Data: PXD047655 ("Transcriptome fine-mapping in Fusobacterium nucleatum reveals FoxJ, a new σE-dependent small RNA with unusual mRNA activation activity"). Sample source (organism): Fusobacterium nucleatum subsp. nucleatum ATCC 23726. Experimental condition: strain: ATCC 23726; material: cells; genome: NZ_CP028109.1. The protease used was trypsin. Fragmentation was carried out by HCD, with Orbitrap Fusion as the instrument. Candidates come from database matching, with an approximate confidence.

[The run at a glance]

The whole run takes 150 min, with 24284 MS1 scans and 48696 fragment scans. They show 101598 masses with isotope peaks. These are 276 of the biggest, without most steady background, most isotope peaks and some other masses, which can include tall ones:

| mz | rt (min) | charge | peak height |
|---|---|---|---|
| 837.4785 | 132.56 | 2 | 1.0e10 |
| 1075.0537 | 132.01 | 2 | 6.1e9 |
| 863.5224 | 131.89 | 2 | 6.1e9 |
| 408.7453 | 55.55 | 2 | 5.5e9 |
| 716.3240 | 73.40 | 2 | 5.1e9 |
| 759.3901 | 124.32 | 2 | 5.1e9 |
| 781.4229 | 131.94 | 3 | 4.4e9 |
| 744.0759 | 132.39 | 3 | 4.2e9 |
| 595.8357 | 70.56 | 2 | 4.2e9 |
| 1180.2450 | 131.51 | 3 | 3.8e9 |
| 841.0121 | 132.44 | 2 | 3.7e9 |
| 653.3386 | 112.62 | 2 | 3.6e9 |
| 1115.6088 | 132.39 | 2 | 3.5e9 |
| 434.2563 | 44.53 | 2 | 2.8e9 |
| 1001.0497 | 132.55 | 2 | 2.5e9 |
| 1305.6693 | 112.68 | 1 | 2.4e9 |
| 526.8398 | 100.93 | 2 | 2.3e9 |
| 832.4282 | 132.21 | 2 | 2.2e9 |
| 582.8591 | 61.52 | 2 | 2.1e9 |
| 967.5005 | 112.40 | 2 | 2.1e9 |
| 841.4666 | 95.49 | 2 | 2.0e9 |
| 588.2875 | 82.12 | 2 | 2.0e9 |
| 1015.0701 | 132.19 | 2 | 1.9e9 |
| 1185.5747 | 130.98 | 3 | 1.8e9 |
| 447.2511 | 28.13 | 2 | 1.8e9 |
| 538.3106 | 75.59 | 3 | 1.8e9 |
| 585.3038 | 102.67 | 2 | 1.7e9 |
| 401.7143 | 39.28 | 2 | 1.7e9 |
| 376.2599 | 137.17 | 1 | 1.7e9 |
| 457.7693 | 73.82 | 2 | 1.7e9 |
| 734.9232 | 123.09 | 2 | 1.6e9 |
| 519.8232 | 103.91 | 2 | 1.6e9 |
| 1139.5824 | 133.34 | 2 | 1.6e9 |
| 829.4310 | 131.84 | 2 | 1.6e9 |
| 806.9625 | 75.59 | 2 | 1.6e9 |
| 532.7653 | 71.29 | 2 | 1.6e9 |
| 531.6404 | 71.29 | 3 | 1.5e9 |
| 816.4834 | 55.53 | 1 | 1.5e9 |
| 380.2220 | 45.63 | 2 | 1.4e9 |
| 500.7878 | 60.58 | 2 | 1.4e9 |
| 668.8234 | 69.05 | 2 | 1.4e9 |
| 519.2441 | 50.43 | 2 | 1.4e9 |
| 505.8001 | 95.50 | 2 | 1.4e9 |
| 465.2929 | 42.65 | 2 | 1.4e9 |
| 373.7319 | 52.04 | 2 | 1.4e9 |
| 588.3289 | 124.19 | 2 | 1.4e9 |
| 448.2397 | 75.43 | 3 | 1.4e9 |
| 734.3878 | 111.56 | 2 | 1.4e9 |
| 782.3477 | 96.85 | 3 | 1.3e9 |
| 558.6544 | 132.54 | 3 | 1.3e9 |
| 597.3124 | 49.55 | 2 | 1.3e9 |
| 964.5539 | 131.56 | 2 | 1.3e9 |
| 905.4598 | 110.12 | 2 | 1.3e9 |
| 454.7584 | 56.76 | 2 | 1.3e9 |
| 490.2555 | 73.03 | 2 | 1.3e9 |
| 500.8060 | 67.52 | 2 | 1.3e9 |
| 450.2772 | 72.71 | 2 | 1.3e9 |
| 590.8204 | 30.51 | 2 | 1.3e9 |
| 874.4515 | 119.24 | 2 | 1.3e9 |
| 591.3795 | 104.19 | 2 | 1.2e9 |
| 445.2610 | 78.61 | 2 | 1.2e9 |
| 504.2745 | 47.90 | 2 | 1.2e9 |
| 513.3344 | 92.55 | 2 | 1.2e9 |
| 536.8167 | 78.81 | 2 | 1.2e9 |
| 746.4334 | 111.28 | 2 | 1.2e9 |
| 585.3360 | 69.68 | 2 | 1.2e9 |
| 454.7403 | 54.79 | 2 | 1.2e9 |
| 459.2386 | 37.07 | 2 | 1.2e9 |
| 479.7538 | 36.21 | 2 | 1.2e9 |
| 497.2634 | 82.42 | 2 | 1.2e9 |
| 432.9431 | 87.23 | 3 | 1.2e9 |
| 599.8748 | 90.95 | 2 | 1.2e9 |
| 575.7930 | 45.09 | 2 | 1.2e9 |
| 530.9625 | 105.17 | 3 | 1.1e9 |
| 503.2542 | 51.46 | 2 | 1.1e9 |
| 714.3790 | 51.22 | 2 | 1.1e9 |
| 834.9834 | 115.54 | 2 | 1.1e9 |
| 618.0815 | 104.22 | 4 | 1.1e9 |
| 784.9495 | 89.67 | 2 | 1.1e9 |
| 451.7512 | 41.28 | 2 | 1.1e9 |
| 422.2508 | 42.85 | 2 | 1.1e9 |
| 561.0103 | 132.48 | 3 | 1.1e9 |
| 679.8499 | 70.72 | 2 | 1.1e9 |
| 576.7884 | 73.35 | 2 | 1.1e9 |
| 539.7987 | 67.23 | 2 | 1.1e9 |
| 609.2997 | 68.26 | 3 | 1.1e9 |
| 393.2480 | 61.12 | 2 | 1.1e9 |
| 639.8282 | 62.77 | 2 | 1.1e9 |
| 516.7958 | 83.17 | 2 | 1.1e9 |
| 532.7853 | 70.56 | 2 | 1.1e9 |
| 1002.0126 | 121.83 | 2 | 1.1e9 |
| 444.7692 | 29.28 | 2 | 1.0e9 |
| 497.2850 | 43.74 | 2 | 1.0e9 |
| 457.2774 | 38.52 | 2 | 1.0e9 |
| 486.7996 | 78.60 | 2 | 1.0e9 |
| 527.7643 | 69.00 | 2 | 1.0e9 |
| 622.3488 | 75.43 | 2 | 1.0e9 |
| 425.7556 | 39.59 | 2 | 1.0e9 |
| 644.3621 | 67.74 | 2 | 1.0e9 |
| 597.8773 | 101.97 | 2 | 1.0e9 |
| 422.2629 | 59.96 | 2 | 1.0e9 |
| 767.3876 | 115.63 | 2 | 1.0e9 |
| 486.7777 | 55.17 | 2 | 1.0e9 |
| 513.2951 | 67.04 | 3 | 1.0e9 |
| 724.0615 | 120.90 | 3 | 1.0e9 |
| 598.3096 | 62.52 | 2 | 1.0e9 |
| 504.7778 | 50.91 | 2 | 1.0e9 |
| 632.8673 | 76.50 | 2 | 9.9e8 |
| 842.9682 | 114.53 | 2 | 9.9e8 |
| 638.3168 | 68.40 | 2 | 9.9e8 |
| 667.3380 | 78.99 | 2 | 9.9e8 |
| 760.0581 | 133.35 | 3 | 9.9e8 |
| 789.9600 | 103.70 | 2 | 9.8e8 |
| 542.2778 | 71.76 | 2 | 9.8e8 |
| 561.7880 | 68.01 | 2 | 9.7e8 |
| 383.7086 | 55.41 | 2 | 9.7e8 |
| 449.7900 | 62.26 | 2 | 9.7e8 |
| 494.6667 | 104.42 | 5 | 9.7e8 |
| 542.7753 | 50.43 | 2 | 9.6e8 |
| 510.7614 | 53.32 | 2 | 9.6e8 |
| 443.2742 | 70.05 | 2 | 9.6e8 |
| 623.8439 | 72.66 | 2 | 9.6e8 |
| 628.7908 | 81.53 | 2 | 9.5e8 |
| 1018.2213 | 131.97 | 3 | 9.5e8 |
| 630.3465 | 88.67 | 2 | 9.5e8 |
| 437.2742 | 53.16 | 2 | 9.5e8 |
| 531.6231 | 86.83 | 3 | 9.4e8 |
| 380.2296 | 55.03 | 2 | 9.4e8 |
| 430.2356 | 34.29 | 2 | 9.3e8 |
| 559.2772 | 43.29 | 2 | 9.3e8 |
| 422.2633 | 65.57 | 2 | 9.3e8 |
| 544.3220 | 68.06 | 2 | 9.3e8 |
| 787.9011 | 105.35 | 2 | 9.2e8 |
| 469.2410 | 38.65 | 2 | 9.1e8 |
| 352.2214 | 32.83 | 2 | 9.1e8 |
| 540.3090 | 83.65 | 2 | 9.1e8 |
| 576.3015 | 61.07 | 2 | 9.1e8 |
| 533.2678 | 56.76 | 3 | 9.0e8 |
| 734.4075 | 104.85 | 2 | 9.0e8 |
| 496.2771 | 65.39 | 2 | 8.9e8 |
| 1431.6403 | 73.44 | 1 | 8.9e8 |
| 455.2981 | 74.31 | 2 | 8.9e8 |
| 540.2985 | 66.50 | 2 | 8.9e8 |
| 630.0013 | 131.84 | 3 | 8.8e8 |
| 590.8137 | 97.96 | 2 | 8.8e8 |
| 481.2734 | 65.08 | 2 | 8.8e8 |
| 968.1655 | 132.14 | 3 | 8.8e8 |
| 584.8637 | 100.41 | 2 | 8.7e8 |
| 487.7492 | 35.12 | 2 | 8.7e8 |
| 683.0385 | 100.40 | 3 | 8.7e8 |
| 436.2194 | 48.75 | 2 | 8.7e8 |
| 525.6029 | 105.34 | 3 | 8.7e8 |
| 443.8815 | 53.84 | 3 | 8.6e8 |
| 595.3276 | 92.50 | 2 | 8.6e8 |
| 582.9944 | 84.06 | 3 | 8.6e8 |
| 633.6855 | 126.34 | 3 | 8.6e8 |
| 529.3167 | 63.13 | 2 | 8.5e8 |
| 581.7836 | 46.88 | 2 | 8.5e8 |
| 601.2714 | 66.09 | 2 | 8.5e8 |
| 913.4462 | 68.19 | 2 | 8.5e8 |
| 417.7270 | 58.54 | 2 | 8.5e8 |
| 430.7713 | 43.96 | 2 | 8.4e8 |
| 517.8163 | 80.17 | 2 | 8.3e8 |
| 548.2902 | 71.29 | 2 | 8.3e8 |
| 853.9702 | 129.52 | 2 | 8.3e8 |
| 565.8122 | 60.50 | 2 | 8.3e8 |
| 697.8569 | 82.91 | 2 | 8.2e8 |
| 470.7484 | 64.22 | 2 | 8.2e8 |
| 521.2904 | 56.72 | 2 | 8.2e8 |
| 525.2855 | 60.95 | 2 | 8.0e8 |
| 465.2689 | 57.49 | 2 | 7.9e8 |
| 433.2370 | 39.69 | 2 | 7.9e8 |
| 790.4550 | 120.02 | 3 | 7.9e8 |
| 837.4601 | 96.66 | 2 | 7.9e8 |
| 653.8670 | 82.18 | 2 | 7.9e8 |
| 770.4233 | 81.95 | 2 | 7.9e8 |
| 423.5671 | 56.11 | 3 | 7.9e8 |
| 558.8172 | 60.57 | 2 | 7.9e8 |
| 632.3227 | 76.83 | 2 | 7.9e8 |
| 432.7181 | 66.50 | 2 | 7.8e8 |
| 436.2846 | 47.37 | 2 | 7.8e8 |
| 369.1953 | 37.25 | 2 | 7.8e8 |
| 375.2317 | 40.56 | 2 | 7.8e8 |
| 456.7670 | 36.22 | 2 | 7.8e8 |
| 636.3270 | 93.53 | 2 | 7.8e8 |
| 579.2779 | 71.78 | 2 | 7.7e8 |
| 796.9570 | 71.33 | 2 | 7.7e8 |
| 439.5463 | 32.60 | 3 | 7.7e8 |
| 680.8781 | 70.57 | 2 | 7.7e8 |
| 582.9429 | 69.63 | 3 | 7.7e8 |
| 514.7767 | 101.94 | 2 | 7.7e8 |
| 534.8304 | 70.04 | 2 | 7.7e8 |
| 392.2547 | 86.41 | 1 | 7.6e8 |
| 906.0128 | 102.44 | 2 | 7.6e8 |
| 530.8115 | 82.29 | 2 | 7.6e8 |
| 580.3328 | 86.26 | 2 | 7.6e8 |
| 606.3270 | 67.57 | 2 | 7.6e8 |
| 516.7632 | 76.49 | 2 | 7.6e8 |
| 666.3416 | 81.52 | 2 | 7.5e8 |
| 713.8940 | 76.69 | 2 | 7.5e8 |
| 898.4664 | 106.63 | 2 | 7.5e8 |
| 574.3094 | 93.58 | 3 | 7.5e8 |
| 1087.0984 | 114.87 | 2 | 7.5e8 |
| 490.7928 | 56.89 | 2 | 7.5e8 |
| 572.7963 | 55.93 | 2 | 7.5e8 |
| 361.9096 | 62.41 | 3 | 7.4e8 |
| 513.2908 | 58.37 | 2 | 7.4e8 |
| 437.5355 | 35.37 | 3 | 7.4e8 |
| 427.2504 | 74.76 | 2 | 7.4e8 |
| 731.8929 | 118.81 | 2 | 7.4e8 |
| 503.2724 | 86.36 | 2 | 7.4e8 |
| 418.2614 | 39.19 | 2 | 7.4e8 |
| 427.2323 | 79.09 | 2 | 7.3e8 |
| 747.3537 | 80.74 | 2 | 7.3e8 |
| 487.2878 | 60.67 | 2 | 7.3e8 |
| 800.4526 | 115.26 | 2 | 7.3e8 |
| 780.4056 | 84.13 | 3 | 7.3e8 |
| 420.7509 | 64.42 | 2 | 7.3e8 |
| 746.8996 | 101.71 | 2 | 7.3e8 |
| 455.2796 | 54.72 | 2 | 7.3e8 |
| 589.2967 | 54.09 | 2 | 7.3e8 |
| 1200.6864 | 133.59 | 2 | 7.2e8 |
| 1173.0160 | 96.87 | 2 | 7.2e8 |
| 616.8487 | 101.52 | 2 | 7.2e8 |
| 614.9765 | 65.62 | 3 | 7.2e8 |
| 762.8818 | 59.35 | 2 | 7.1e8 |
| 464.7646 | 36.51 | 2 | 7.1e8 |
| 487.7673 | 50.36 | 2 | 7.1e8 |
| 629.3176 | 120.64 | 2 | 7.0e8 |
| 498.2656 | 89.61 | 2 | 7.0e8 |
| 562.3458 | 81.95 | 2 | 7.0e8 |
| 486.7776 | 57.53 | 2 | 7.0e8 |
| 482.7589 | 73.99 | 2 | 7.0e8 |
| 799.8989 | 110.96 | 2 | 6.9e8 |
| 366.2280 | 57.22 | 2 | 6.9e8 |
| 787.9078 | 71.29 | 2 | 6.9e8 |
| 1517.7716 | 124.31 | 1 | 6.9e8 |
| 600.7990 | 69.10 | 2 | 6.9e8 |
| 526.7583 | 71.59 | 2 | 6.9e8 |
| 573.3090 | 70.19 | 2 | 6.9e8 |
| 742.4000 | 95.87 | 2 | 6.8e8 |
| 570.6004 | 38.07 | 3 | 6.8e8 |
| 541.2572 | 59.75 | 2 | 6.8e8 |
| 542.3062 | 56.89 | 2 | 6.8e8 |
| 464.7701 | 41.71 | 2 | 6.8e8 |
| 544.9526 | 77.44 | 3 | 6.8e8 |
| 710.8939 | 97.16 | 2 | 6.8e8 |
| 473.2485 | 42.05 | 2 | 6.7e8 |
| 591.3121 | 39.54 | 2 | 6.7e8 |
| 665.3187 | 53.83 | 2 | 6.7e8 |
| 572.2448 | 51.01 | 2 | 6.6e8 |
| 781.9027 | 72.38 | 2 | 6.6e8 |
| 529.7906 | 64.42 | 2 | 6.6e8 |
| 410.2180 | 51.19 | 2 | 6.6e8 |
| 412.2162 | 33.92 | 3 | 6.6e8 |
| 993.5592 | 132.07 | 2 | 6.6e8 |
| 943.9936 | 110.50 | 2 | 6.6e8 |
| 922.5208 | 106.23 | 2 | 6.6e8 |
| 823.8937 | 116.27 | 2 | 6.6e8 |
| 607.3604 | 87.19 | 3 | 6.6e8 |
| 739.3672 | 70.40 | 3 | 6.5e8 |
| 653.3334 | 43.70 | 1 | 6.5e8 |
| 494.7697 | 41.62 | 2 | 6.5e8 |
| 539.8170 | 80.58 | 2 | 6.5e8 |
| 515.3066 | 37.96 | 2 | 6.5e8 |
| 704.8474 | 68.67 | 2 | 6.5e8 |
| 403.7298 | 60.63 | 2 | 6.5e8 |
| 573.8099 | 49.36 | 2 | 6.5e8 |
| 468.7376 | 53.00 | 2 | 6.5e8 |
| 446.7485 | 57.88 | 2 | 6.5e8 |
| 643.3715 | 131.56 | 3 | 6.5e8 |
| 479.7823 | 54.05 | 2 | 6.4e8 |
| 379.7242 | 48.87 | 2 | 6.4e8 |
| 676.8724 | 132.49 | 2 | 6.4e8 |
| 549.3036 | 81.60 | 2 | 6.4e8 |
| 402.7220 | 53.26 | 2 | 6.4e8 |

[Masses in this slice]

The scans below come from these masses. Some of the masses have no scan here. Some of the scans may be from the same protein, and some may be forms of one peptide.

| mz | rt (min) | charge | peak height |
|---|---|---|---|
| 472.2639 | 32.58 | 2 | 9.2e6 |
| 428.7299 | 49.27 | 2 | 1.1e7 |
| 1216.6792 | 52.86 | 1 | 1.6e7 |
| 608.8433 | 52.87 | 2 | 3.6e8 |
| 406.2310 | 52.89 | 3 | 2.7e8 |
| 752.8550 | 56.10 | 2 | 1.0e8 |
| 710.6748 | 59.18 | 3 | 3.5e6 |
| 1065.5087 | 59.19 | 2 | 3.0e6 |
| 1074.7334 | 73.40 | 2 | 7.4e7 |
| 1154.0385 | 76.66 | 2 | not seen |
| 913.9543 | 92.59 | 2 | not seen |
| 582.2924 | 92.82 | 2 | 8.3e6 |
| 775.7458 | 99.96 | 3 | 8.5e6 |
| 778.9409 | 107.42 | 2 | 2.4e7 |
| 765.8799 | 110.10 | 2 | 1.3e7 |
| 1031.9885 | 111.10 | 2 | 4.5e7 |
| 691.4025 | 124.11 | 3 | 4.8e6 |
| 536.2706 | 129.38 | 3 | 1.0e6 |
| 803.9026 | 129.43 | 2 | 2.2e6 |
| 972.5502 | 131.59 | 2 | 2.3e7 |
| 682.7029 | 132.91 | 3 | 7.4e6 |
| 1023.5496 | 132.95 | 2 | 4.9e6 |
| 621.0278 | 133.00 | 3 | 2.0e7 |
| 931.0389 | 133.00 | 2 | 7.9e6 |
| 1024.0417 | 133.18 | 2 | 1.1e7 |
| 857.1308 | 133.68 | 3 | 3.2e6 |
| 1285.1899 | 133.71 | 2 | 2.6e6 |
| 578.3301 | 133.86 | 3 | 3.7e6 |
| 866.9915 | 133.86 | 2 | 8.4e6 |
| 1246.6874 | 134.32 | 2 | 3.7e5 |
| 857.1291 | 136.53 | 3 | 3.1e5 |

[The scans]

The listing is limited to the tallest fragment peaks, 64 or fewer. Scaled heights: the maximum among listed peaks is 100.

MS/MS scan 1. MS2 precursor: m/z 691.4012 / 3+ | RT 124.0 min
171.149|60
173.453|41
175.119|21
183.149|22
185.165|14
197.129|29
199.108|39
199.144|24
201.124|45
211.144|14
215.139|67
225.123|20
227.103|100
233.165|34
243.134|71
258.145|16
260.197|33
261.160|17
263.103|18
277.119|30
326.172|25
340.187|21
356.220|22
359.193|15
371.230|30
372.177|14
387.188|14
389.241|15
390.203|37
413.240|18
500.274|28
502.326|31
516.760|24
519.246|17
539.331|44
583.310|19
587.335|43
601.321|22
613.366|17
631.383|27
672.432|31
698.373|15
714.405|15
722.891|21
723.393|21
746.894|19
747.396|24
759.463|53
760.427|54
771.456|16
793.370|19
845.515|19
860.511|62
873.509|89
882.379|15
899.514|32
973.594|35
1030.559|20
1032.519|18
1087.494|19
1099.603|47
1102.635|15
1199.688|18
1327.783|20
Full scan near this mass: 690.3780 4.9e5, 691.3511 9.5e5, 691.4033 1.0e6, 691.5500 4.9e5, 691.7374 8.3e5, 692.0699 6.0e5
Fragment ions: 258.145: int(SGI); 260.197: y2; 340.187: int(EIP); 356.220: int(IEI); 359.193: int(ITSG); 371.230: y3-18; 372.177: int(EIE); 389.241: y3; 390.203: int(LFE); 413.240: int(GIIE); 502.326: y4; 519.246: int(FEIE); 613.366: b5-18; 631.383: b5; 672.432: y6; 759.463: y7; 760.427: b6; 845.515: a7; 860.511: y8; 873.509: b7; 973.594: y9; 1099.603: b9; 1102.635: y10; 1199.688: y11
Best match: KLFEIEIPEITSGIIEIK
Confidence: confident
Other candidates: none

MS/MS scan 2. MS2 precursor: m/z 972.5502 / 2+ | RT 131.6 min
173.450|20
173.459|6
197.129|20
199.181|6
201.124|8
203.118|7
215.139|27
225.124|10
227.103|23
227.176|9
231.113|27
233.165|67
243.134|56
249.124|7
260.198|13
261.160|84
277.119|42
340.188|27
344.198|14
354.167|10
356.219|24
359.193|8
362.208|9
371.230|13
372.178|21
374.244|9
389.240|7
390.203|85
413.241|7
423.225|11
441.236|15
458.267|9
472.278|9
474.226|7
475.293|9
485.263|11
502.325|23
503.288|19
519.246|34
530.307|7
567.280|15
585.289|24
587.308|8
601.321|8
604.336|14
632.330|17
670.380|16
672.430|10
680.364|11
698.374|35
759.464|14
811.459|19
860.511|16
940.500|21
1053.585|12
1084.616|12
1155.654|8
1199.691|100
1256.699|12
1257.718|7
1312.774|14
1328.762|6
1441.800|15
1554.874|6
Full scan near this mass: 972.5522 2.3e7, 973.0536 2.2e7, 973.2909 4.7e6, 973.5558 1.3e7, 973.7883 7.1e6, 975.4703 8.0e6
Relative to scan 1, this peptide measures about 128.10 Da lighter. The peaks in common include scan 1's y2, y3, y4, y6, y7, y8 and y11. Moved by the same mass: scan 1's b5 to 503.288 (b4 here), b6 to 632.330 (b5 here).
Fragment ions: 197.129: int(IT-18); 199.181: int(II-28); 215.139: int(IT); 225.124: int(EI-18); 227.103: int(PE); 227.176: int(II); 233.165: a2; 243.134: int(EI); 249.124: int(FE-28); 260.198: y2; 261.160: b2; 277.119: int(FE); 340.188: int(EIP); 354.167: int(EIE-18); 356.219: int(IEI); 359.193: int(ITSG); 362.208: a3; 371.230: y3-18; 372.178: int(EIE); 389.240: y3; 390.203: b3; 413.241: int(GIIE); 441.236: int(PEIT); 475.293: a4; 485.263: int(EIEI); 502.325: y4; 503.288: b4; 519.246: int(FEIE); 585.289: int(PEITSG); 604.336: a5; 632.330: b5; 672.430: y6; 759.464: y7; 860.511: y8; 1199.691: y11; 1312.774: y12
Best match: LFEIEIPEITSGIIEIK
Confidence: confident
Other candidates: none

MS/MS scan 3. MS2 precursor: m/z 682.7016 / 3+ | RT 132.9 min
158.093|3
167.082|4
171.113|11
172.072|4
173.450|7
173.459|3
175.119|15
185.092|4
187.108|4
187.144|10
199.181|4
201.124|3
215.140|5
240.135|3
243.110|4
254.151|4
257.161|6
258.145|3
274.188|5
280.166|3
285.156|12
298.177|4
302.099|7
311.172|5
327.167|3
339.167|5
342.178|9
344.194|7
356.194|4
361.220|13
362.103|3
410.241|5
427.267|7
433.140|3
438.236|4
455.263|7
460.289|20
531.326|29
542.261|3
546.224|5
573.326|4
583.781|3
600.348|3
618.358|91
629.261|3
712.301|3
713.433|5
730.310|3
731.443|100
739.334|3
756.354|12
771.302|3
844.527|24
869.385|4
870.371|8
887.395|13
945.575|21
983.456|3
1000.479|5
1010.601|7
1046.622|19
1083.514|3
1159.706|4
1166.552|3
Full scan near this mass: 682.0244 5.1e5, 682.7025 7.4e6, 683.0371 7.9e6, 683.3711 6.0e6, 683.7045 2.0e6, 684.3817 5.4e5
Fragment ions: 158.093: y1-17; 171.113: b2; 172.072: int(NG); 175.119: y1; 187.108: int(VS); 187.144: int(LT-28); 201.124: int(IS); 215.140: int(LT); 240.135: int(SAV-18); 243.110: int(ANG); 257.161: a3; 258.145: int(SAV); 274.188: y2; 285.156: b3; 302.099: int(ADD); 342.178: b4; 344.194: y3-17; 356.194: int(ANGI); 361.220: y3; 362.103: int(DDM); 427.267: a5; 433.140: int(ADDM); 438.236: b5-17; 455.263: b5; 460.289: y4; 531.326: y5; 600.348: y6-18; 618.358: y6; 713.433: y7-18; 731.443: y7; 739.334: b8-17; 756.354: b8; 844.527: y8; 869.385: b9-18; 870.371: b9-17; 887.395: b9; 945.575: y9; 983.456: b10-17; 1000.479: b10; 1046.622: y10; 1083.514: b11-18; 1159.706: y11
Best match: VANGIADDMLTTIISAVSVR
Confidence: leaning
Other candidates: VANGIADDMLTTILSAVSVR (doubtful)
The sequence fits with Ile and with Leu.

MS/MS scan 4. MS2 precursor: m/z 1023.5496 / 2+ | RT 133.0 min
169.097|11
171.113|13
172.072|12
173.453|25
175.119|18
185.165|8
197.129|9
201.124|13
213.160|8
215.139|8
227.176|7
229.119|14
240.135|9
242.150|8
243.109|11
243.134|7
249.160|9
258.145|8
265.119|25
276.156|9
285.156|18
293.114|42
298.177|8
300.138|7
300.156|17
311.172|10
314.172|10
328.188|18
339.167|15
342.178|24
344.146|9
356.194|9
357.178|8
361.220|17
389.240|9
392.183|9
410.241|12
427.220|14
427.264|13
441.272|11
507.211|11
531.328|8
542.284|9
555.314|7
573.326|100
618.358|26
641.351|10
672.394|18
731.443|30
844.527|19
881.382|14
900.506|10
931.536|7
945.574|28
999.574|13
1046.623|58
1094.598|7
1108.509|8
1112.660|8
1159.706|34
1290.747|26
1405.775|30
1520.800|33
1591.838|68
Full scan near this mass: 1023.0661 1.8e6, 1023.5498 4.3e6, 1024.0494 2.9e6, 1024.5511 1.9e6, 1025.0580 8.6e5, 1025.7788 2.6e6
Fragment ions: 171.113: b2; 172.072: int(NG); 175.119: y1; 197.129: int(LT-18); 201.124: int(IS); 215.139: int(LT); 227.176: int(II); 240.135: int(SAV-18); 242.150: int(GIA); 243.109: int(ANG); 258.145: int(SAV); 285.156: b3; 300.156: int(IAD); 342.178: b4; 356.194: int(ANGI); 357.178: int(GIAD); 361.220: y3; 531.328: y5; 618.358: y6; 731.443: y7; 844.527: y8; 945.574: y9; 1046.623: y10; 1159.706: y11; 1290.747: y12; 1405.775: y13; 1520.800: y14; 1591.838: y15
Best match: VANGIADDMLTTIISAVSVR
Confidence: leaning
Other candidates: VANGIADDMLTTILSAVSVR (doubtful)
The sequence fits with Ile and with Leu.

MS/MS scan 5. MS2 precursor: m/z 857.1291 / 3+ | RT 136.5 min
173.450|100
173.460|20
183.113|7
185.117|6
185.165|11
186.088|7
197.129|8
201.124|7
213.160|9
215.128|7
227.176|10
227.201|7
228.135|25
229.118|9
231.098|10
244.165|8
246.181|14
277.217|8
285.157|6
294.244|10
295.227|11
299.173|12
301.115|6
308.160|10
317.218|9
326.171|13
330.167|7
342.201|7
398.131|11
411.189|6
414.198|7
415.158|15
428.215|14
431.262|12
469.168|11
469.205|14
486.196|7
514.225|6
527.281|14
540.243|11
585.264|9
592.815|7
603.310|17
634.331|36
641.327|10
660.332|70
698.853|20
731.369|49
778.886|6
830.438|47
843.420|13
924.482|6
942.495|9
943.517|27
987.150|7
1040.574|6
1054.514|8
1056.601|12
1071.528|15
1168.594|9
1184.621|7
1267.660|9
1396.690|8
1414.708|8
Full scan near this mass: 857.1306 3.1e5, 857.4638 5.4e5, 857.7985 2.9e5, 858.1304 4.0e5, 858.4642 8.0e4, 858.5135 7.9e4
Fragment ions: 183.113: int(TV-18); 185.165: int(VL-28); 186.088: int(NA); 201.124: int(TV); 213.160: int(VL); 227.176: int(LL); 228.135: b2; 229.118: int(EV); 231.098: int(TE); 246.181: y2; 285.157: int(NAV); 299.173: b3; 301.115: int(DNA); 317.218: y3; 330.167: int(TVE); 342.201: int(VEL); 411.189: b4-17; 414.198: int(NAEV); 428.215: b4; 431.262: y4; 527.281: b5; 603.310: y6; 641.327: b6; 660.332: y7; 731.369: y8; 830.438: y9; 843.420: b8; 924.482: b9-18; 942.495: b9; 943.517: y10; 1054.514: b10-17; 1056.601: y11; 1071.528: b10; 1184.621: b11; 1267.660: b12-18; 1396.690: b13-18; 1414.708: b13
Best match: LNAEVNTTVELTEVLLVAGGDNAVK
Confidence: confident
Other candidates: none

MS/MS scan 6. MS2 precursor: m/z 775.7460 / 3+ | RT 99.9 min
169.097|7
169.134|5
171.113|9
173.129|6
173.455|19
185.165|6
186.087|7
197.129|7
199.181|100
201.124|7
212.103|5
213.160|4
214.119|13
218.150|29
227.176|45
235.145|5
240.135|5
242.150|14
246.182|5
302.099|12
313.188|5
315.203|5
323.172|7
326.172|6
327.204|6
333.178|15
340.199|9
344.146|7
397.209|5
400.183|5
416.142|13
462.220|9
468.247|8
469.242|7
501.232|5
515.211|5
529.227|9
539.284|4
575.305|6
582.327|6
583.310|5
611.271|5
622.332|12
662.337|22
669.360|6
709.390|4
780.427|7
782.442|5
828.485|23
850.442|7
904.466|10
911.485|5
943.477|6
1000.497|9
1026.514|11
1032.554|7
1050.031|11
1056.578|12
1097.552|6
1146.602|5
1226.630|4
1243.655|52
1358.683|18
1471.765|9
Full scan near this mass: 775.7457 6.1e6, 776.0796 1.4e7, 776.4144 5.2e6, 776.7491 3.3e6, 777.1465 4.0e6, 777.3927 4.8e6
Fragment ions: 185.165: int(IV-28); 186.087: int(NA); 199.181: a2; 201.124: y2-17; 212.103: int(PN); 213.160: int(IV); 214.119: int(VN); 218.150: y2; 227.176: b2; 302.099: int(ADD); 326.172: int(LDP); 327.204: int(IVN); 333.178: y3; 340.199: int(PNK); 344.146: int(DDL); 400.183: int(VNAD); 416.142: int(NADD); 462.220: y4; 469.242: int(PNKE); 575.305: y5; 582.327: int(PNKEI); 622.332: y11^2; 662.337: y6; 669.360: int(PNKEIS); 850.442: y15^2; 904.466: y8; 943.477: y17^2; 1000.497: y18^2; 1032.554: y9; 1050.031: y19^2; 1146.602: y10; 1226.630: y11-17; 1243.655: y11; 1358.683: y12; 1471.765: y13
Best match: IIVNADDLLDPNKEISLEDAK
Confidence: confident
Other candidates: none

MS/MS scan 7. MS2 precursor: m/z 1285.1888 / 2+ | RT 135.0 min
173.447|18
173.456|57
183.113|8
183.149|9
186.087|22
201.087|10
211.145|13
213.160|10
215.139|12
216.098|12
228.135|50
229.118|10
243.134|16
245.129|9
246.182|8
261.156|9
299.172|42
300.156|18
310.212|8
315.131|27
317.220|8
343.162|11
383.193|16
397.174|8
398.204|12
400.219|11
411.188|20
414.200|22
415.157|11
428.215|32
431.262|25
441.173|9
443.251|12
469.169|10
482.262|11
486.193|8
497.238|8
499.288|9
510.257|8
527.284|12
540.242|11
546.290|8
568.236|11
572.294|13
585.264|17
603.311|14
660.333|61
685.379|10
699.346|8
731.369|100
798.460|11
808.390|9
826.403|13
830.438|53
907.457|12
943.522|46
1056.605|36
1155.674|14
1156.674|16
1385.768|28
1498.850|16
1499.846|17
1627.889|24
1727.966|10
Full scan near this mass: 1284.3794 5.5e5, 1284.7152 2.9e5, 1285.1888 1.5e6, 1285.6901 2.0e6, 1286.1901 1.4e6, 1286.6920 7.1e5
The same neutral mass as scan 5, in a different charge state, but 2 min earlier. The peaks in common include scan 5's y3, y4, y6, y7, y8, y9, y10 and y11.
Fragment ions: 186.087: int(NA); 201.087: int(AE); 213.160: int(VL); 215.139: int(LT); 216.098: int(NT); 228.135: b2; 229.118: int(EV); 243.134: int(EL); 246.182: y2; 299.172: b3; 300.156: int(AEV); 315.131: int(NAE); 317.220: y3; 343.162: int(EVN); 400.219: a4; 411.188: b4-17; 414.200: int(NAEV); 428.215: b4; 431.262: y4; 443.251: int(TVEL); 499.288: a5; 510.257: b5-17; 527.284: b5; 546.290: y5; 603.311: y6; 660.333: y7; 731.369: y8; 826.403: b8-17; 830.438: y9; 943.522: y10; 1056.605: y11; 1155.674: y12; 1156.674: y12+i; 1385.768: y14; 1498.850: y15; 1499.846: y15+i; 1627.889: y16
Best match: LNAEVNTTVELTEVLLVAGGDNAVK
Confidence: confident
Other candidates: none

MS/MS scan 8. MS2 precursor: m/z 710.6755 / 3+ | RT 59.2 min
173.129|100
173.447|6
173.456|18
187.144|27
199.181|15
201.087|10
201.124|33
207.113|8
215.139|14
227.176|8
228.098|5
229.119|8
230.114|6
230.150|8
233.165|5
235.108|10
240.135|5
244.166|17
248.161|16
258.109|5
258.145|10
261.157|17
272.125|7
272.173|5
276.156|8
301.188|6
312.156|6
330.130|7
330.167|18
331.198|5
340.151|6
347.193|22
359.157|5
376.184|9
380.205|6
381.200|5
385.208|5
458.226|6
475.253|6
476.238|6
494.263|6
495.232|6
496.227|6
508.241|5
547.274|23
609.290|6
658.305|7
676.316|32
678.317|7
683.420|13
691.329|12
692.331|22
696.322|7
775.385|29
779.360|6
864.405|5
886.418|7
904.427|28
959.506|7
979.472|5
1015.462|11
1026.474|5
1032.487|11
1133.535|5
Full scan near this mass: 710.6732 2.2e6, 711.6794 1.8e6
Fragment ions: 173.129: a2; 201.087: int(EA); 201.124: b2; 229.119: int(EV); 230.114: int(TQ); 230.150: int(TK); 258.109: int(QE); 258.145: y2-18; 272.125: int(AEA); 276.156: y2; 330.130: int(EAE); 330.167: y3-17; 331.198: int(TTK); 347.193: y3; 359.157: int(TQE); 385.208: b4-18; 458.226: y4-18; 476.238: y4; 494.263: int(TTKY); 508.241: int(TKYD); 547.274: y5; 658.305: y6-18; 676.316: y6; 678.317: b12^2; 775.385: y7; 864.405: y15^2; 886.418: y8-18; 904.427: y8; 979.472: b9-18; 1015.462: y9-17; 1032.487: y9; 1133.535: y10
Best match: TVTTKYDSTTQEVEAEAEK
Confidence: confident
Other candidates: none

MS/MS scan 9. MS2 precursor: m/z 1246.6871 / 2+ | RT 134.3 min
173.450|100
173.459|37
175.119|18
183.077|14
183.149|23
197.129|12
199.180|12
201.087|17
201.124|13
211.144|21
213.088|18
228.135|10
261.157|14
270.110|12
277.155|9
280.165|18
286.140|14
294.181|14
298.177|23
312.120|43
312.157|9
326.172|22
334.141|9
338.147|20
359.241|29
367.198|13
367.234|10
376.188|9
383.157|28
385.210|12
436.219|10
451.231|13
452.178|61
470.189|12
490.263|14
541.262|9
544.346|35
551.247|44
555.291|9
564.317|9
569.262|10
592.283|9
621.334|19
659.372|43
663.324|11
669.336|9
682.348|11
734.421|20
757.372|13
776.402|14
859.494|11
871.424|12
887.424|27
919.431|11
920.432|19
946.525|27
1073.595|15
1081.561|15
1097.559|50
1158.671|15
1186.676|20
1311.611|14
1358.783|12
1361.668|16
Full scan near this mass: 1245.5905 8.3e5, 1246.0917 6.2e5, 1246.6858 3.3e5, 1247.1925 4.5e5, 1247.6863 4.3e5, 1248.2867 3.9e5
Fragment ions: no assignments
Best match: no peptide assigned

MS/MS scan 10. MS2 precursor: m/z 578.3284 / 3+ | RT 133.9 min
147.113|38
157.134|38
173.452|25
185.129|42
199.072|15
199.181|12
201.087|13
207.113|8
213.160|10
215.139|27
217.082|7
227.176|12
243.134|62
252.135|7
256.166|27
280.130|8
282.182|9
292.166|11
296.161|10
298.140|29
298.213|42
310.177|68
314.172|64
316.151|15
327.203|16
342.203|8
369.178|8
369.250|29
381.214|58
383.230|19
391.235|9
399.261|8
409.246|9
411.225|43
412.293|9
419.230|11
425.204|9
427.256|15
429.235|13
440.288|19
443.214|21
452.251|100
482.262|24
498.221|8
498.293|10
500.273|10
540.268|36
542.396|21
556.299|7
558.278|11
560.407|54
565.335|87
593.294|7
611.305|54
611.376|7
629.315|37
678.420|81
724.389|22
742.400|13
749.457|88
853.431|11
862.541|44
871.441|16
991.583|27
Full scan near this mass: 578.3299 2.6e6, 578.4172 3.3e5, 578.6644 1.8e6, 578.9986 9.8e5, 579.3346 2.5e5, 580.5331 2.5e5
Fragment ions: 147.113: y1; 157.134: int(AI-28); 185.129: int(AI); 199.072: b2-18; 199.181: int(LL-28); 201.087: int(EA); 213.160: int(VL); 215.139: int(LE-28); 217.082: b2; 227.176: int(LL); 243.134: int(LE); 256.166: int(LAA); 292.166: y2-18; 296.161: int(LEA-18); 298.140: b3-18; 298.213: int(LAL); 310.177: y2; 314.172: int(LEA); 316.151: b3; 342.203: int(VLE); 369.250: int(ALLA); 381.214: y3; 411.225: b4-18; 419.230: int(LAAY); 427.256: int(LEAI); 429.235: b4; 443.214: int(EAIE); 452.251: y4; 540.268: b5-18; 558.278: b5; 565.335: y5; 611.305: b6-18; 629.315: b6; 678.420: y6; 724.389: b7-18; 742.400: b7; 749.457: y7; 853.431: b8-18; 862.541: y8; 871.441: b8; 991.583: y9
Best match: ESVLEAIELALLAAYK
Confidence: confident
Other candidates: none

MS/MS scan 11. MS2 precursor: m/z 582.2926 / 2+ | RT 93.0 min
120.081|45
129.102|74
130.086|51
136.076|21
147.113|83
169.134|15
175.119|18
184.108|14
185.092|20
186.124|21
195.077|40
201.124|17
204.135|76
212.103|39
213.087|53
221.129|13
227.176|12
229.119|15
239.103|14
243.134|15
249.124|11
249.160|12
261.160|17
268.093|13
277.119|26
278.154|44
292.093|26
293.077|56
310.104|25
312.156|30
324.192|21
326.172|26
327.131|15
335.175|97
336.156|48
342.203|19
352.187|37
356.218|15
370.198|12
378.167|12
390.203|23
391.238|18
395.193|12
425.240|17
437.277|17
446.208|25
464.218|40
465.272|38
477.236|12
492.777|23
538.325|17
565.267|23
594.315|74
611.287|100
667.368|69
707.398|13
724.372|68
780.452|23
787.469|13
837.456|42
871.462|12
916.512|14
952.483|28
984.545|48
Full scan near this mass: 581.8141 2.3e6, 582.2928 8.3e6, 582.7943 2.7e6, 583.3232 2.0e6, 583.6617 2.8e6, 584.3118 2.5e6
Fragment ions: 120.081: imm F; 129.102: y1-18; 130.086: y1-17; 147.113: y1; 184.108: a2; 186.124: y2-18; 195.077: b2-17; 204.135: y2; 212.103: b2; 310.104: b3-17; 326.172: int(PDI); 327.131: b3; 335.175: y3; 342.203: int(DIL); 390.203: int(LFE); 446.208: y4-18; 464.218: y4; 611.287: y5; 724.372: y6; 837.456: y7; 952.483: y8
Best match: NPDILFEMGK
Confidence: confident
Other candidates: none

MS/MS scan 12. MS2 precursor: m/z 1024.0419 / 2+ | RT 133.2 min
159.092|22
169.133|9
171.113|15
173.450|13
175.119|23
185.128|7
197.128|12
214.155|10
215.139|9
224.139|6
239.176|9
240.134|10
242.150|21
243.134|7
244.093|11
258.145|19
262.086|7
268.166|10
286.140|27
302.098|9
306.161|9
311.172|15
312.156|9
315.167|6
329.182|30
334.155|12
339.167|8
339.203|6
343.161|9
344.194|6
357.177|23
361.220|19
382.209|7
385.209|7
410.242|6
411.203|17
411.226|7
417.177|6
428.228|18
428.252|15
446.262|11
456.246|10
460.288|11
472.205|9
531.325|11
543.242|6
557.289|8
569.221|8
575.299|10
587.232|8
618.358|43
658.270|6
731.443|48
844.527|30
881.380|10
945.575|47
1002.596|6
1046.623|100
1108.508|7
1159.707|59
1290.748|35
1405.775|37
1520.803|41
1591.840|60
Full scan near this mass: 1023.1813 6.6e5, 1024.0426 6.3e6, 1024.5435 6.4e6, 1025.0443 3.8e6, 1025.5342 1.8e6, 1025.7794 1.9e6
Fragment ions: 171.113: b2; 175.119: y1; 185.128: int(IA); 197.128: int(LT-18); 215.139: int(LT); 242.150: int(GIA); 244.093: int(AN(+0.98)G); 258.145: a3; 286.140: b3; 302.098: int(ADD); 315.167: a4; 343.161: b4; 344.194: y3-17; 357.177: int(AN(+0.98)GI); 361.220: y3; 428.252: a5; 456.246: b5; 460.288: y4; 531.325: y5; 618.358: y6; 731.443: y7; 844.527: y8; 945.575: y9; 1046.623: y10; 1159.707: y11; 1290.748: y12; 1405.775: y13; 1520.803: y14; 1591.840: y15
Best match: VAN(+0.98)GIADDMLTTIISAVSVR
Confidence: fairly confident
Other candidates: VAN(+0.98)GIADDMLTTILSAVSVR (doubtful)
The sequence fits with Ile and with Leu.

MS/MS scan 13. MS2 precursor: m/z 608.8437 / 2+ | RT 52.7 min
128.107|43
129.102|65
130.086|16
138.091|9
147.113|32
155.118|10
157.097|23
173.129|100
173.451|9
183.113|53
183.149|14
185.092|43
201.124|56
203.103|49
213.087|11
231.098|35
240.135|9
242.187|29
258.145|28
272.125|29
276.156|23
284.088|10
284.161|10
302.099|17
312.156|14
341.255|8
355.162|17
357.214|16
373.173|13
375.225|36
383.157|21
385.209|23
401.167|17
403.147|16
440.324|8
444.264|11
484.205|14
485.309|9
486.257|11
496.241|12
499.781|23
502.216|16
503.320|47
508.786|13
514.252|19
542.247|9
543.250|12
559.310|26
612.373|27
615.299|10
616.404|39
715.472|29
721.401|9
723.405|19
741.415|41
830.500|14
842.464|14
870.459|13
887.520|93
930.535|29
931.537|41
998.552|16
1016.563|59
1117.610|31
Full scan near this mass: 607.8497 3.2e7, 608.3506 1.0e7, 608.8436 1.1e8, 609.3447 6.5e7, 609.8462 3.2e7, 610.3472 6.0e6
Fragment ions: 129.102: y1-18; 130.086: y1-17; 147.113: y1; 173.129: a2; 183.113: b2-18; 201.124: b2; 203.103: int(TE-28); 213.087: int(TE-18); 231.098: int(TE); 242.187: int(LK); 258.145: y2-18; 272.125: int(GDV); 276.156: y2; 284.088: int(EGD-18); 302.099: int(EGD); 312.156: b3-18; 341.255: int(VLK); 357.214: y3-18; 375.225: y3; 385.209: int(GDVL); 401.167: int(EGDV); 403.147: int(TEGD); 440.324: int(VLKV); 444.264: y8^2; 484.205: b5-18; 485.309: y4-18; 499.781: y9-18^2; 502.216: b5; 503.320: y4; 508.786: y9^2; 559.310: y10^2; 616.404: y5; 715.472: y6; 830.500: y7; 842.464: b8; 887.520: y8; 998.552: y9-18; 1016.563: y9; 1117.610: y10
Best match: VTEGDVLKVEK
Confidence: confident
Other candidates: none

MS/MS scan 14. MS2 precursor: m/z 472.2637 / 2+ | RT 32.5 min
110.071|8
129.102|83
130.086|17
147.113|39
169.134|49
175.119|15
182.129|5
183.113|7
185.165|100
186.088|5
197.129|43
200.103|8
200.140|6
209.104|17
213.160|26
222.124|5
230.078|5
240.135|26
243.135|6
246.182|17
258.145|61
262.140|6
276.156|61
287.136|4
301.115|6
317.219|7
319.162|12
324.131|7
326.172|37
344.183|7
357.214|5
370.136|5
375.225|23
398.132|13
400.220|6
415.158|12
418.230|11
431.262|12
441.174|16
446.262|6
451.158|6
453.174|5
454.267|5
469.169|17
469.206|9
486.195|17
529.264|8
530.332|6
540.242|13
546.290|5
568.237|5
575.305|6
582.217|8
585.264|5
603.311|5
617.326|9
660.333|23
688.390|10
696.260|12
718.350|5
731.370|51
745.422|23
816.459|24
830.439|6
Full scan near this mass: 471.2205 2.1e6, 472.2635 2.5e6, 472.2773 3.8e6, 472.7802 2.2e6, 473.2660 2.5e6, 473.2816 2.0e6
Compared with scan 7, the neutral mass is about 1625.85 Da lighter. The peaks in common include that scan's y2, y3, y4, y5, y6, y7, y8 and y9.
Fragment ions: 129.102: y1-18; 130.086: y1-17; 147.113: y1; 185.165: a2; 186.088: int(AGG); 213.160: b2; 230.078: int(GGD); 246.182: y2; 301.115: int(DNA); 317.219: y3; 431.262: y4; 529.264: y5-17; 546.290: y5; 603.311: y6; 660.333: y7; 731.370: y8; 830.439: y9
Best match: LVAGGDNAVK
Confidence: confident
Other candidates: none

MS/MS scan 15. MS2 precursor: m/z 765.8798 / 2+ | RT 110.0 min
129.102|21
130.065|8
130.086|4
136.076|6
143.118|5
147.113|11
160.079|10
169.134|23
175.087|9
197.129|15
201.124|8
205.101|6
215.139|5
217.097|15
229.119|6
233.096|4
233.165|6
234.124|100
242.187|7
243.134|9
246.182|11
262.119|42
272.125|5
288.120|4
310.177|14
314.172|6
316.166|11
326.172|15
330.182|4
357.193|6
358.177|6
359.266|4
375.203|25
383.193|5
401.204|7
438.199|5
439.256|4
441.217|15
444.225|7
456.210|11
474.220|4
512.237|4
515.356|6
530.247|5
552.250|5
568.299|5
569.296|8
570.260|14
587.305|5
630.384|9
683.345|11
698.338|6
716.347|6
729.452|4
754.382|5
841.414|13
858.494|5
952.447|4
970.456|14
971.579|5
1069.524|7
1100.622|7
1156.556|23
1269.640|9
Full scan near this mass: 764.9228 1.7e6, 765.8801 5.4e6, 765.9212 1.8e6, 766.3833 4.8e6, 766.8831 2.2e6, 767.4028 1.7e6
Fragment ions: 129.102: y1-18; 130.086: y1-17; 136.076: imm Y; 147.113: y1; 201.124: int(IS); 215.139: int(LE-28); 229.119: int(VE); 234.124: a2; 243.134: int(LE); 262.119: b2; 288.120: int(ESA); 310.177: y2; 314.172: int(ALE); 357.193: b3-18; 358.177: b3-17; 375.203: b3; 401.204: int(ESAL); 441.217: y3; 444.225: b4-18; 552.250: y4-18; 570.260: y4; 683.345: y5; 754.382: y6; 841.414: y7; 952.447: y8-18; 970.456: y8; 1069.524: y9; 1156.556: y10; 1269.640: y11
Best match: NFISVESALEMYK
Confidence: confident
Other candidates: none

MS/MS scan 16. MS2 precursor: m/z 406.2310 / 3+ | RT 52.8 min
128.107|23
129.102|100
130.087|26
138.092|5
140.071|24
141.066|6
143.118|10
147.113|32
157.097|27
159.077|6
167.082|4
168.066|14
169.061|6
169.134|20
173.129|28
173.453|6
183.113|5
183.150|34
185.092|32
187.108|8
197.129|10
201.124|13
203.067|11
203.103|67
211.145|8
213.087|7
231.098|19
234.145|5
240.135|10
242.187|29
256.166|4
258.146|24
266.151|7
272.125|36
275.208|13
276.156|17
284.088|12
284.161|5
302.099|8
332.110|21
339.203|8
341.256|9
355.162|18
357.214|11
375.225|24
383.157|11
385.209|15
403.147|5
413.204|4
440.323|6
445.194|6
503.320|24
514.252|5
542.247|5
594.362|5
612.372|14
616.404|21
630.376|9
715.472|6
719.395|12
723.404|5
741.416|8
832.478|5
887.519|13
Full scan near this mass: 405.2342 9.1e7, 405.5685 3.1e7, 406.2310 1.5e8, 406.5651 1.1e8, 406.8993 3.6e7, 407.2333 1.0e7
The same neutral mass as scan 13, at another charge and at about the same time. Shared peaks include that scan's b2, y1, y2, y3, y4, y5, y6 and y8.
Fragment ions: 129.102: y1-18; 130.087: y1-17; 147.113: y1; 173.129: a2; 183.113: b2-18; 201.124: b2; 258.146: y2-18; 272.125: int(GDV); 276.156: y2; 284.088: int(EGD-18); 302.099: int(EGD); 341.256: int(VLK); 357.214: y3-18; 375.225: y3; 385.209: int(GDVL); 403.147: int(TEGD); 440.323: int(VLKV); 503.320: y4; 616.404: y5; 715.472: y6; 887.519: y8
Best match: VTEGDVLKVEK
Confidence: confident
Other candidates: none

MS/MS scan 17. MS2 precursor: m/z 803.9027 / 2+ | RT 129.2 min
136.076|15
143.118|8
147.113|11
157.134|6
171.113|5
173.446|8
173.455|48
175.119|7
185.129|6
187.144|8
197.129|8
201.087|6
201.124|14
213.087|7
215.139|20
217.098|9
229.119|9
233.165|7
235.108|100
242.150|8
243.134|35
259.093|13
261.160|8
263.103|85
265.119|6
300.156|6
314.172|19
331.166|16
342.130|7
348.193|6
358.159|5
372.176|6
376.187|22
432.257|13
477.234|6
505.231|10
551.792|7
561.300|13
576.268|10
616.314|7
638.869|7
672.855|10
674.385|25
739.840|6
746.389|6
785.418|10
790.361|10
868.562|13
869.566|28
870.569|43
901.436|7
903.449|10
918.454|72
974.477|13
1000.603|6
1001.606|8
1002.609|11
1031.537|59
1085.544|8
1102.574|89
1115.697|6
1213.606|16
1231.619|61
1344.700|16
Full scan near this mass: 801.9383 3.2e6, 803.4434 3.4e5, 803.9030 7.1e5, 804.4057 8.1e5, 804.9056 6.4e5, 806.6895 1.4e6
Fragment ions: 147.113: y1; 157.134: int(AL-28); 185.129: int(AL); 201.087: int(EA); 201.124: int(LD-28); 215.139: int(LE-28); 229.119: int(LD); 233.165: int(FL-28); 235.108: a2; 243.134: int(LE); 261.160: int(FL); 263.103: b2; 300.156: int(ALD); 314.172: int(LEA); 348.193: a3; 358.159: int(LDE); 372.176: int(ELE); 376.187: b3; 432.257: y3; 477.234: a4; 505.231: b4; 551.792: y9^2; 561.300: y4; 576.268: b5; 616.314: y10^2; 672.855: y11^2; 674.385: y5; 746.389: y12^2; 785.418: y6-18; 918.454: y7; 1031.537: y8; 1085.544: y9-17; 1102.574: y9; 1213.606: y10-18; 1231.619: y10; 1344.700: y11
Best match: N(+0.98)FLEALDELEREK
Confidence: confident
Other candidates: none

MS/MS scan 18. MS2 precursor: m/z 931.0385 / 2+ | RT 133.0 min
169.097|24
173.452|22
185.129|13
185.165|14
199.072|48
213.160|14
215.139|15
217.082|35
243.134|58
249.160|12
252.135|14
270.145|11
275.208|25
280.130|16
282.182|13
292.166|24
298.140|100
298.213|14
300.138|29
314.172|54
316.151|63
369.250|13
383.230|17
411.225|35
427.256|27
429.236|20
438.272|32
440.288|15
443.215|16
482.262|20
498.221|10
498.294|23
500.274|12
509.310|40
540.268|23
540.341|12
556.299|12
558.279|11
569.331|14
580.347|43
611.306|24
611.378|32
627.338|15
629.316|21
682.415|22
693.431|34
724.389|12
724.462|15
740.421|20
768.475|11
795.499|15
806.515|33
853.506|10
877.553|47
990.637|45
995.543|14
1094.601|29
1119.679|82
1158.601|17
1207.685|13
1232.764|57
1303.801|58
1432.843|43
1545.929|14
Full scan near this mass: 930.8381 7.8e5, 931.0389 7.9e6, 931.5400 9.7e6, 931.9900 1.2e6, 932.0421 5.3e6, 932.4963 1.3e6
Relative to scan 10, this peptide measures about 128.10 Da heavier. The peaks in common include that scan's b2, b3, b4, b5 and b6. Shifted by that mass: that scan's y1 to 275.208 (y2 here), y2 to 438.272 (y3 here), y3 to 509.310 (y4 here), y4 to 580.347 (y5 here), y5 to 693.431 (y6 here).
Fragment ions: 185.129: int(AI); 185.165: int(VL-28); 199.072: b2-18; 213.160: int(VL); 215.139: int(LE-28); 217.082: b2; 243.134: int(LE); 275.208: y2; 292.166: int(YK); 298.140: b3-18; 298.213: int(LAL); 314.172: int(LEA); 316.151: b3; 369.250: int(ALLA); 411.225: b4-18; 427.256: int(LEAI); 429.236: b4; 438.272: y3; 443.215: int(EAIE); 509.310: y4; 540.268: b5-18; 558.279: b5; 580.347: y5; 611.306: b6-18; 629.316: b6; 693.431: y6; 724.389: b7-18; 806.515: y7; 877.553: y8; 990.637: y9; 1119.679: y10; 1232.764: y11; 1303.801: y12; 1432.843: y13; 1545.929: y14
Best match: ESVLEAIELALLAAYKK
Confidence: confident
Other candidates: none

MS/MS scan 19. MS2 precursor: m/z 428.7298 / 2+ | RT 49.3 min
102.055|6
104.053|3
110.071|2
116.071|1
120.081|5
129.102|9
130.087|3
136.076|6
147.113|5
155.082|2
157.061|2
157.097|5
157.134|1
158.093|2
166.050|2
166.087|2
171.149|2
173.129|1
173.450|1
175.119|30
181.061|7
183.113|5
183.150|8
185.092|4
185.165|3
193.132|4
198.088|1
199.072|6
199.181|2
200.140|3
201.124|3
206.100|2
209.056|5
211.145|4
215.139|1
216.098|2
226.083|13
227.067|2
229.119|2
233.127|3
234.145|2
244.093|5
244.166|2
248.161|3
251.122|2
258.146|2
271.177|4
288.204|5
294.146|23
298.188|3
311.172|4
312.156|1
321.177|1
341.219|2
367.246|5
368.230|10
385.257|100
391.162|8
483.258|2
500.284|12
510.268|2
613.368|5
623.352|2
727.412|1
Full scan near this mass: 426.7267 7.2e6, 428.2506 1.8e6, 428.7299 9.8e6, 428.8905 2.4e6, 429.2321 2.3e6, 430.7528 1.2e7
Fragment ions: 102.055: a1; 158.093: y1-17; 175.119: y1; 183.150: int(PI-28); 201.124: int(ID-28); 211.145: int(PI); 216.098: a2; 226.083: b2-18; 227.067: b2-17; 229.119: int(ID); 244.093: b2; 271.177: y2-17; 288.204: y2; 367.246: y3-18; 368.230: y3-17; 385.257: y3; 483.258: y4-17; 500.284: y4; 613.368: y5; 727.412: y6
Best match: ENIDPIR
Confidence: confident
Other candidates: none

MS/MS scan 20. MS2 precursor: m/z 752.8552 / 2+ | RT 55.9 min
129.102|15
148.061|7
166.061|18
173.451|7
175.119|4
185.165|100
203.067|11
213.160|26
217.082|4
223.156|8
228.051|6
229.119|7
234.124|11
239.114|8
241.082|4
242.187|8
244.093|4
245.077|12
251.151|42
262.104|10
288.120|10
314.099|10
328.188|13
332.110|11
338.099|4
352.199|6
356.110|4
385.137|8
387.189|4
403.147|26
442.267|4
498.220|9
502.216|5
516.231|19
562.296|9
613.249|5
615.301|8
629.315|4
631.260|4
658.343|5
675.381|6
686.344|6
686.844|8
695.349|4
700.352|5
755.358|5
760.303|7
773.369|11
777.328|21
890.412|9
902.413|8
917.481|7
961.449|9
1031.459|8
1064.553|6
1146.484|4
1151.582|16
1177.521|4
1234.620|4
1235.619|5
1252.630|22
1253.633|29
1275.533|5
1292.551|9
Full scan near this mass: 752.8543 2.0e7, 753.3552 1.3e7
Fragment ions: 148.061: y1; 185.165: a2; 213.160: b2; 244.093: y2-18; 245.077: y2-17; 262.104: y2; 288.120: int(SEA); 314.099: int(DSE-18); 328.188: b3; 332.110: int(DSE); 387.189: int(KEE); 403.147: int(DSEA); 442.267: int(EALK); 516.231: int(KEEE); 615.301: b6; 760.303: y6-17; 777.328: y6; 890.412: y7; 961.449: y8; 1177.521: y10; 1275.533: y11-17; 1292.551: y11
Best match: VIDSEALKEEENE
Confidence: confident
Other candidates: none
Probable co-eluting peptide: IHTSFNQIGTATGR [z=2] - 175.119: y1; 251.151: b2; 352.199: b3; 562.296: y6; 675.381: y7; 917.481: y9; 1064.553: y10; 1151.582: y11; 1252.630: y12

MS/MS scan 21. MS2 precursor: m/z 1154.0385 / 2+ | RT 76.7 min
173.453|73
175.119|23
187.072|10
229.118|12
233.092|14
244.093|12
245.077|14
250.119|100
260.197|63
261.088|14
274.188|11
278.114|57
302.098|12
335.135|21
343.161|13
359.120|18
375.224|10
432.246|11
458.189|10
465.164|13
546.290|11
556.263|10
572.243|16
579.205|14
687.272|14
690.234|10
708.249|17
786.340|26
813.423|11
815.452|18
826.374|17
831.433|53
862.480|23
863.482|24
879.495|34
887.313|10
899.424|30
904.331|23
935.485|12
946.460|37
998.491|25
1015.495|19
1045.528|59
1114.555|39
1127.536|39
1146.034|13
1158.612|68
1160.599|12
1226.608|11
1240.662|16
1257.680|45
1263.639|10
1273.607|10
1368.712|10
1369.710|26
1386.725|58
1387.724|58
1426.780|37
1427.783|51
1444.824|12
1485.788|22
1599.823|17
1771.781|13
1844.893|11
Fragment ions: 187.072: int(GE); 229.118: int(VE); 244.093: int(EN); 245.077: int(ED); 250.119: a2; 260.197: y2; 261.088: b2-17; 278.114: b2; 302.098: int(GED); 335.135: b3; 343.161: int(ENV); 359.120: int(DEN); 375.224: y3; 432.246: y4; 458.189: int(DENV); 465.164: int(YGED); 546.290: y5; 579.205: b5; 690.234: b6-18; 708.249: b6; 813.423: y7-18; 831.433: y7; 904.331: b8-17; 946.460: y8; 1015.495: y18^2; 1045.528: y9; 1158.612: y10; 1240.662: y11-17; 1257.680: y11; 1368.712: y12-18; 1386.725: y12; 1387.724: y12+i; 1485.788: y13; 1599.823: y14
Best match: NYGEDENVEVIVDRENGDIK
Confidence: confident
Other candidates: none

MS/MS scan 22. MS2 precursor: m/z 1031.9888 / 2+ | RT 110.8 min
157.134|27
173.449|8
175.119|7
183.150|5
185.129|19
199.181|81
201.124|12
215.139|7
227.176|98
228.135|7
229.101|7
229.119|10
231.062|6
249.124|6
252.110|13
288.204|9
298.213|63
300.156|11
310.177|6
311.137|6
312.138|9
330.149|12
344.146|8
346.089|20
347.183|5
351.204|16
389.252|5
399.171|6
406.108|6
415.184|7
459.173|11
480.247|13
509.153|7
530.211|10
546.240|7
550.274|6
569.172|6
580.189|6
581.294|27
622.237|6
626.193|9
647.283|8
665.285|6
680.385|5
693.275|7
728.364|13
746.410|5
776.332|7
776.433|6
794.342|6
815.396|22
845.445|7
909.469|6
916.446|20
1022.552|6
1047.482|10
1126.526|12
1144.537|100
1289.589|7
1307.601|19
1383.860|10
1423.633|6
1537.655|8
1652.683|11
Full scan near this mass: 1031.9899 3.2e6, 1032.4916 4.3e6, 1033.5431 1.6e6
Fragment ions: 157.134: int(IA-28); 185.129: int(IA); 199.181: a2; 201.124: int(ID-28); 227.176: b2; 229.101: int(PM); 229.119: int(ID); 231.062: int(DD); 249.124: int(FT); 298.213: b3; 300.156: int(AID); 312.138: int(PMT-18); 330.149: int(PMT); 344.146: int(IDD); 346.089: int(DDD); 351.204: y3; 415.184: int(AIDD); 459.173: int(IDDD); 480.247: y4; 509.153: int(DDDY); 581.294: y5; 728.364: y6; 815.396: y7; 916.446: y8; 1047.482: y9; 1126.526: y10-18; 1144.537: y10; 1289.589: y11-18; 1307.601: y11; 1537.655: y13; 1652.683: y14
Best match: LIAIDDDYPMTSFTEGFK
Confidence: confident
Other candidates: none

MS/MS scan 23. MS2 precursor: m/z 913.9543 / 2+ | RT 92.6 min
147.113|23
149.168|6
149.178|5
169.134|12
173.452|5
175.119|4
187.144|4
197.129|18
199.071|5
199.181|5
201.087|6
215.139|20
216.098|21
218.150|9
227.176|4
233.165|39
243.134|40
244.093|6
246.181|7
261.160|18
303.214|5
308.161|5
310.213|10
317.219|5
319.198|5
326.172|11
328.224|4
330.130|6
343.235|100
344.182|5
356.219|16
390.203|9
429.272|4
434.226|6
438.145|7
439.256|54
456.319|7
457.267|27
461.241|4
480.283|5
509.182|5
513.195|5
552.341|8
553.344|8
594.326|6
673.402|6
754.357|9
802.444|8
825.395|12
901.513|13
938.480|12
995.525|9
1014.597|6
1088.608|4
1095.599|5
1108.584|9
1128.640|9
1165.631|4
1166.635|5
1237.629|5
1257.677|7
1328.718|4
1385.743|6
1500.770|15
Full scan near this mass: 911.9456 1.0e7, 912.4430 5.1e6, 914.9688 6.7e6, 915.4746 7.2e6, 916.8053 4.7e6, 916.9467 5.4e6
Fragment ions: 147.113: y1; 218.150: y2; 233.165: a2; 261.160: b2; 317.219: y3; 330.130: int(EAE); 390.203: b3; 438.145: int(C(+57.02)NY); 461.241: b4; 480.283: y4; 509.182: int(AC(+57.02)NY); 594.326: y5; 754.357: y6; 825.395: y7; 938.480: y8; 1108.584: y10; 1237.629: y11
Best match: FIEAEEGLLAC(+57.02)NYVAK
Confidence: confident
Other candidates: none

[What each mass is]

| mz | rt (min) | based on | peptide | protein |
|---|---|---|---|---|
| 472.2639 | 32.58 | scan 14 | LVAGGDNAVK | rplU |
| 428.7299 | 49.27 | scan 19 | ENIDPIR | coaBC |
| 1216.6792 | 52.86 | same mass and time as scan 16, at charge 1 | VTEGDVLKVEK | rplU |
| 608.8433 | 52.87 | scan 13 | VTEGDVLKVEK | rplU |
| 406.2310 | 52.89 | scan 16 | VTEGDVLKVEK | rplU |
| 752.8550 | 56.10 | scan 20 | VIDSEALKEEENE | nusA |
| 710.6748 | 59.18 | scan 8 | TVTTKYDSTTQEVEAEAEK | DUF2846 domain-containing protein (D5RBZ5) |
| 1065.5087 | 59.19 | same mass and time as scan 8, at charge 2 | TVTTKYDSTTQEVEAEAEK | DUF2846 domain-containing protein (D5RBZ5) |
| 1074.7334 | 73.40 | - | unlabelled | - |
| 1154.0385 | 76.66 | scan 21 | NYGEDENVEVIVDRENGDIK | nusA |
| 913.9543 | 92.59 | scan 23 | FIEAEEGLLAC(+57.02)NYVAK | coaBC |
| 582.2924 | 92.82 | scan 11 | NPDILFEMGK | coaBC |
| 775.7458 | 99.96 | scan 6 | IIVNADDLLDPNKEISLEDAK | nusA |
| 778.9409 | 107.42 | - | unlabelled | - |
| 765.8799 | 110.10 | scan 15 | NFISVESALEMYK | coaBC |
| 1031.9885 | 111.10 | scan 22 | LIAIDDDYPMTSFTEGFK | DUF2846 domain-containing protein (D5RBZ5) |
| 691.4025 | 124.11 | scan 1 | KLFEIEIPEITSGIIEIK | nusA |
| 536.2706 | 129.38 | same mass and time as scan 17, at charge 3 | N(+0.98)FLEALDELEREK | nusA |
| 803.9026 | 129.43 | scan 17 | N(+0.98)FLEALDELEREK | nusA |
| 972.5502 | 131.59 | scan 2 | LFEIEIPEITSGIIEIK | nusA |
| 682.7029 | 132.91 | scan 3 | VANGIADDMLTTIISAVSVR (I or L uncertain) | coaBC |
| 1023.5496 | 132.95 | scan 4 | VANGIADDMLTTIISAVSVR (I or L uncertain) | coaBC |
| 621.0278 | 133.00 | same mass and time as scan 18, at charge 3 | ESVLEAIELALLAAYKK | nusA |
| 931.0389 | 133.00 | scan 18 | ESVLEAIELALLAAYKK | nusA |
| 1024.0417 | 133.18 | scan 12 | VAN(+0.98)GIADDMLTTIISAVSVR | coaBC |
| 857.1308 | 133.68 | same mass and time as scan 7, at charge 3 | LNAEVNTTVELTEVLLVAGGDNAVK | rplU |
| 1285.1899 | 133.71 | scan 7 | LNAEVNTTVELTEVLLVAGGDNAVK | rplU |
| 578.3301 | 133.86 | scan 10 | ESVLEAIELALLAAYK | nusA |
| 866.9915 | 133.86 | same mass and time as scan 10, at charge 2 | ESVLEAIELALLAAYK | nusA |
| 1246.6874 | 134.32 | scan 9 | unlabelled | - |
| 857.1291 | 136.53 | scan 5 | LNAEVNTTVELTEVLLVAGGDNAVK | rplU |

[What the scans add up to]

- Scans 1, 2, 6, 10, 17, 18, 20 and 21: 8 peptides of Transcription termination/antitermination protein NusA (nusA, D5RDJ3). These scans cover residues 8-20, 25-61, 67-87, 213-230 and 345-357 of its 357 residues.
- Scans 3, 4, 11, 12, 15, 19 and 23: 5 peptides of Coenzyme A biosynthesis bifunctional protein CoaBC (coaBC, D5RBN0). These scans cover residues 94-113, 146-161, 204-210, 252-264 and 309-318 of its 404 residues.
- Scans 5, 7, 13, 14 and 16: 3 peptides of Large ribosomal subunit protein bL21 (rplU, Q8REI5). These scans cover residues 14-49 of its 104 residues.
- Scans 8 and 22: 2 peptides of DUF2846 domain-containing protein (HMPREF0397_0730, D5RBZ5). These scans cover residues 66-83 and 110-128 of its 147 residues.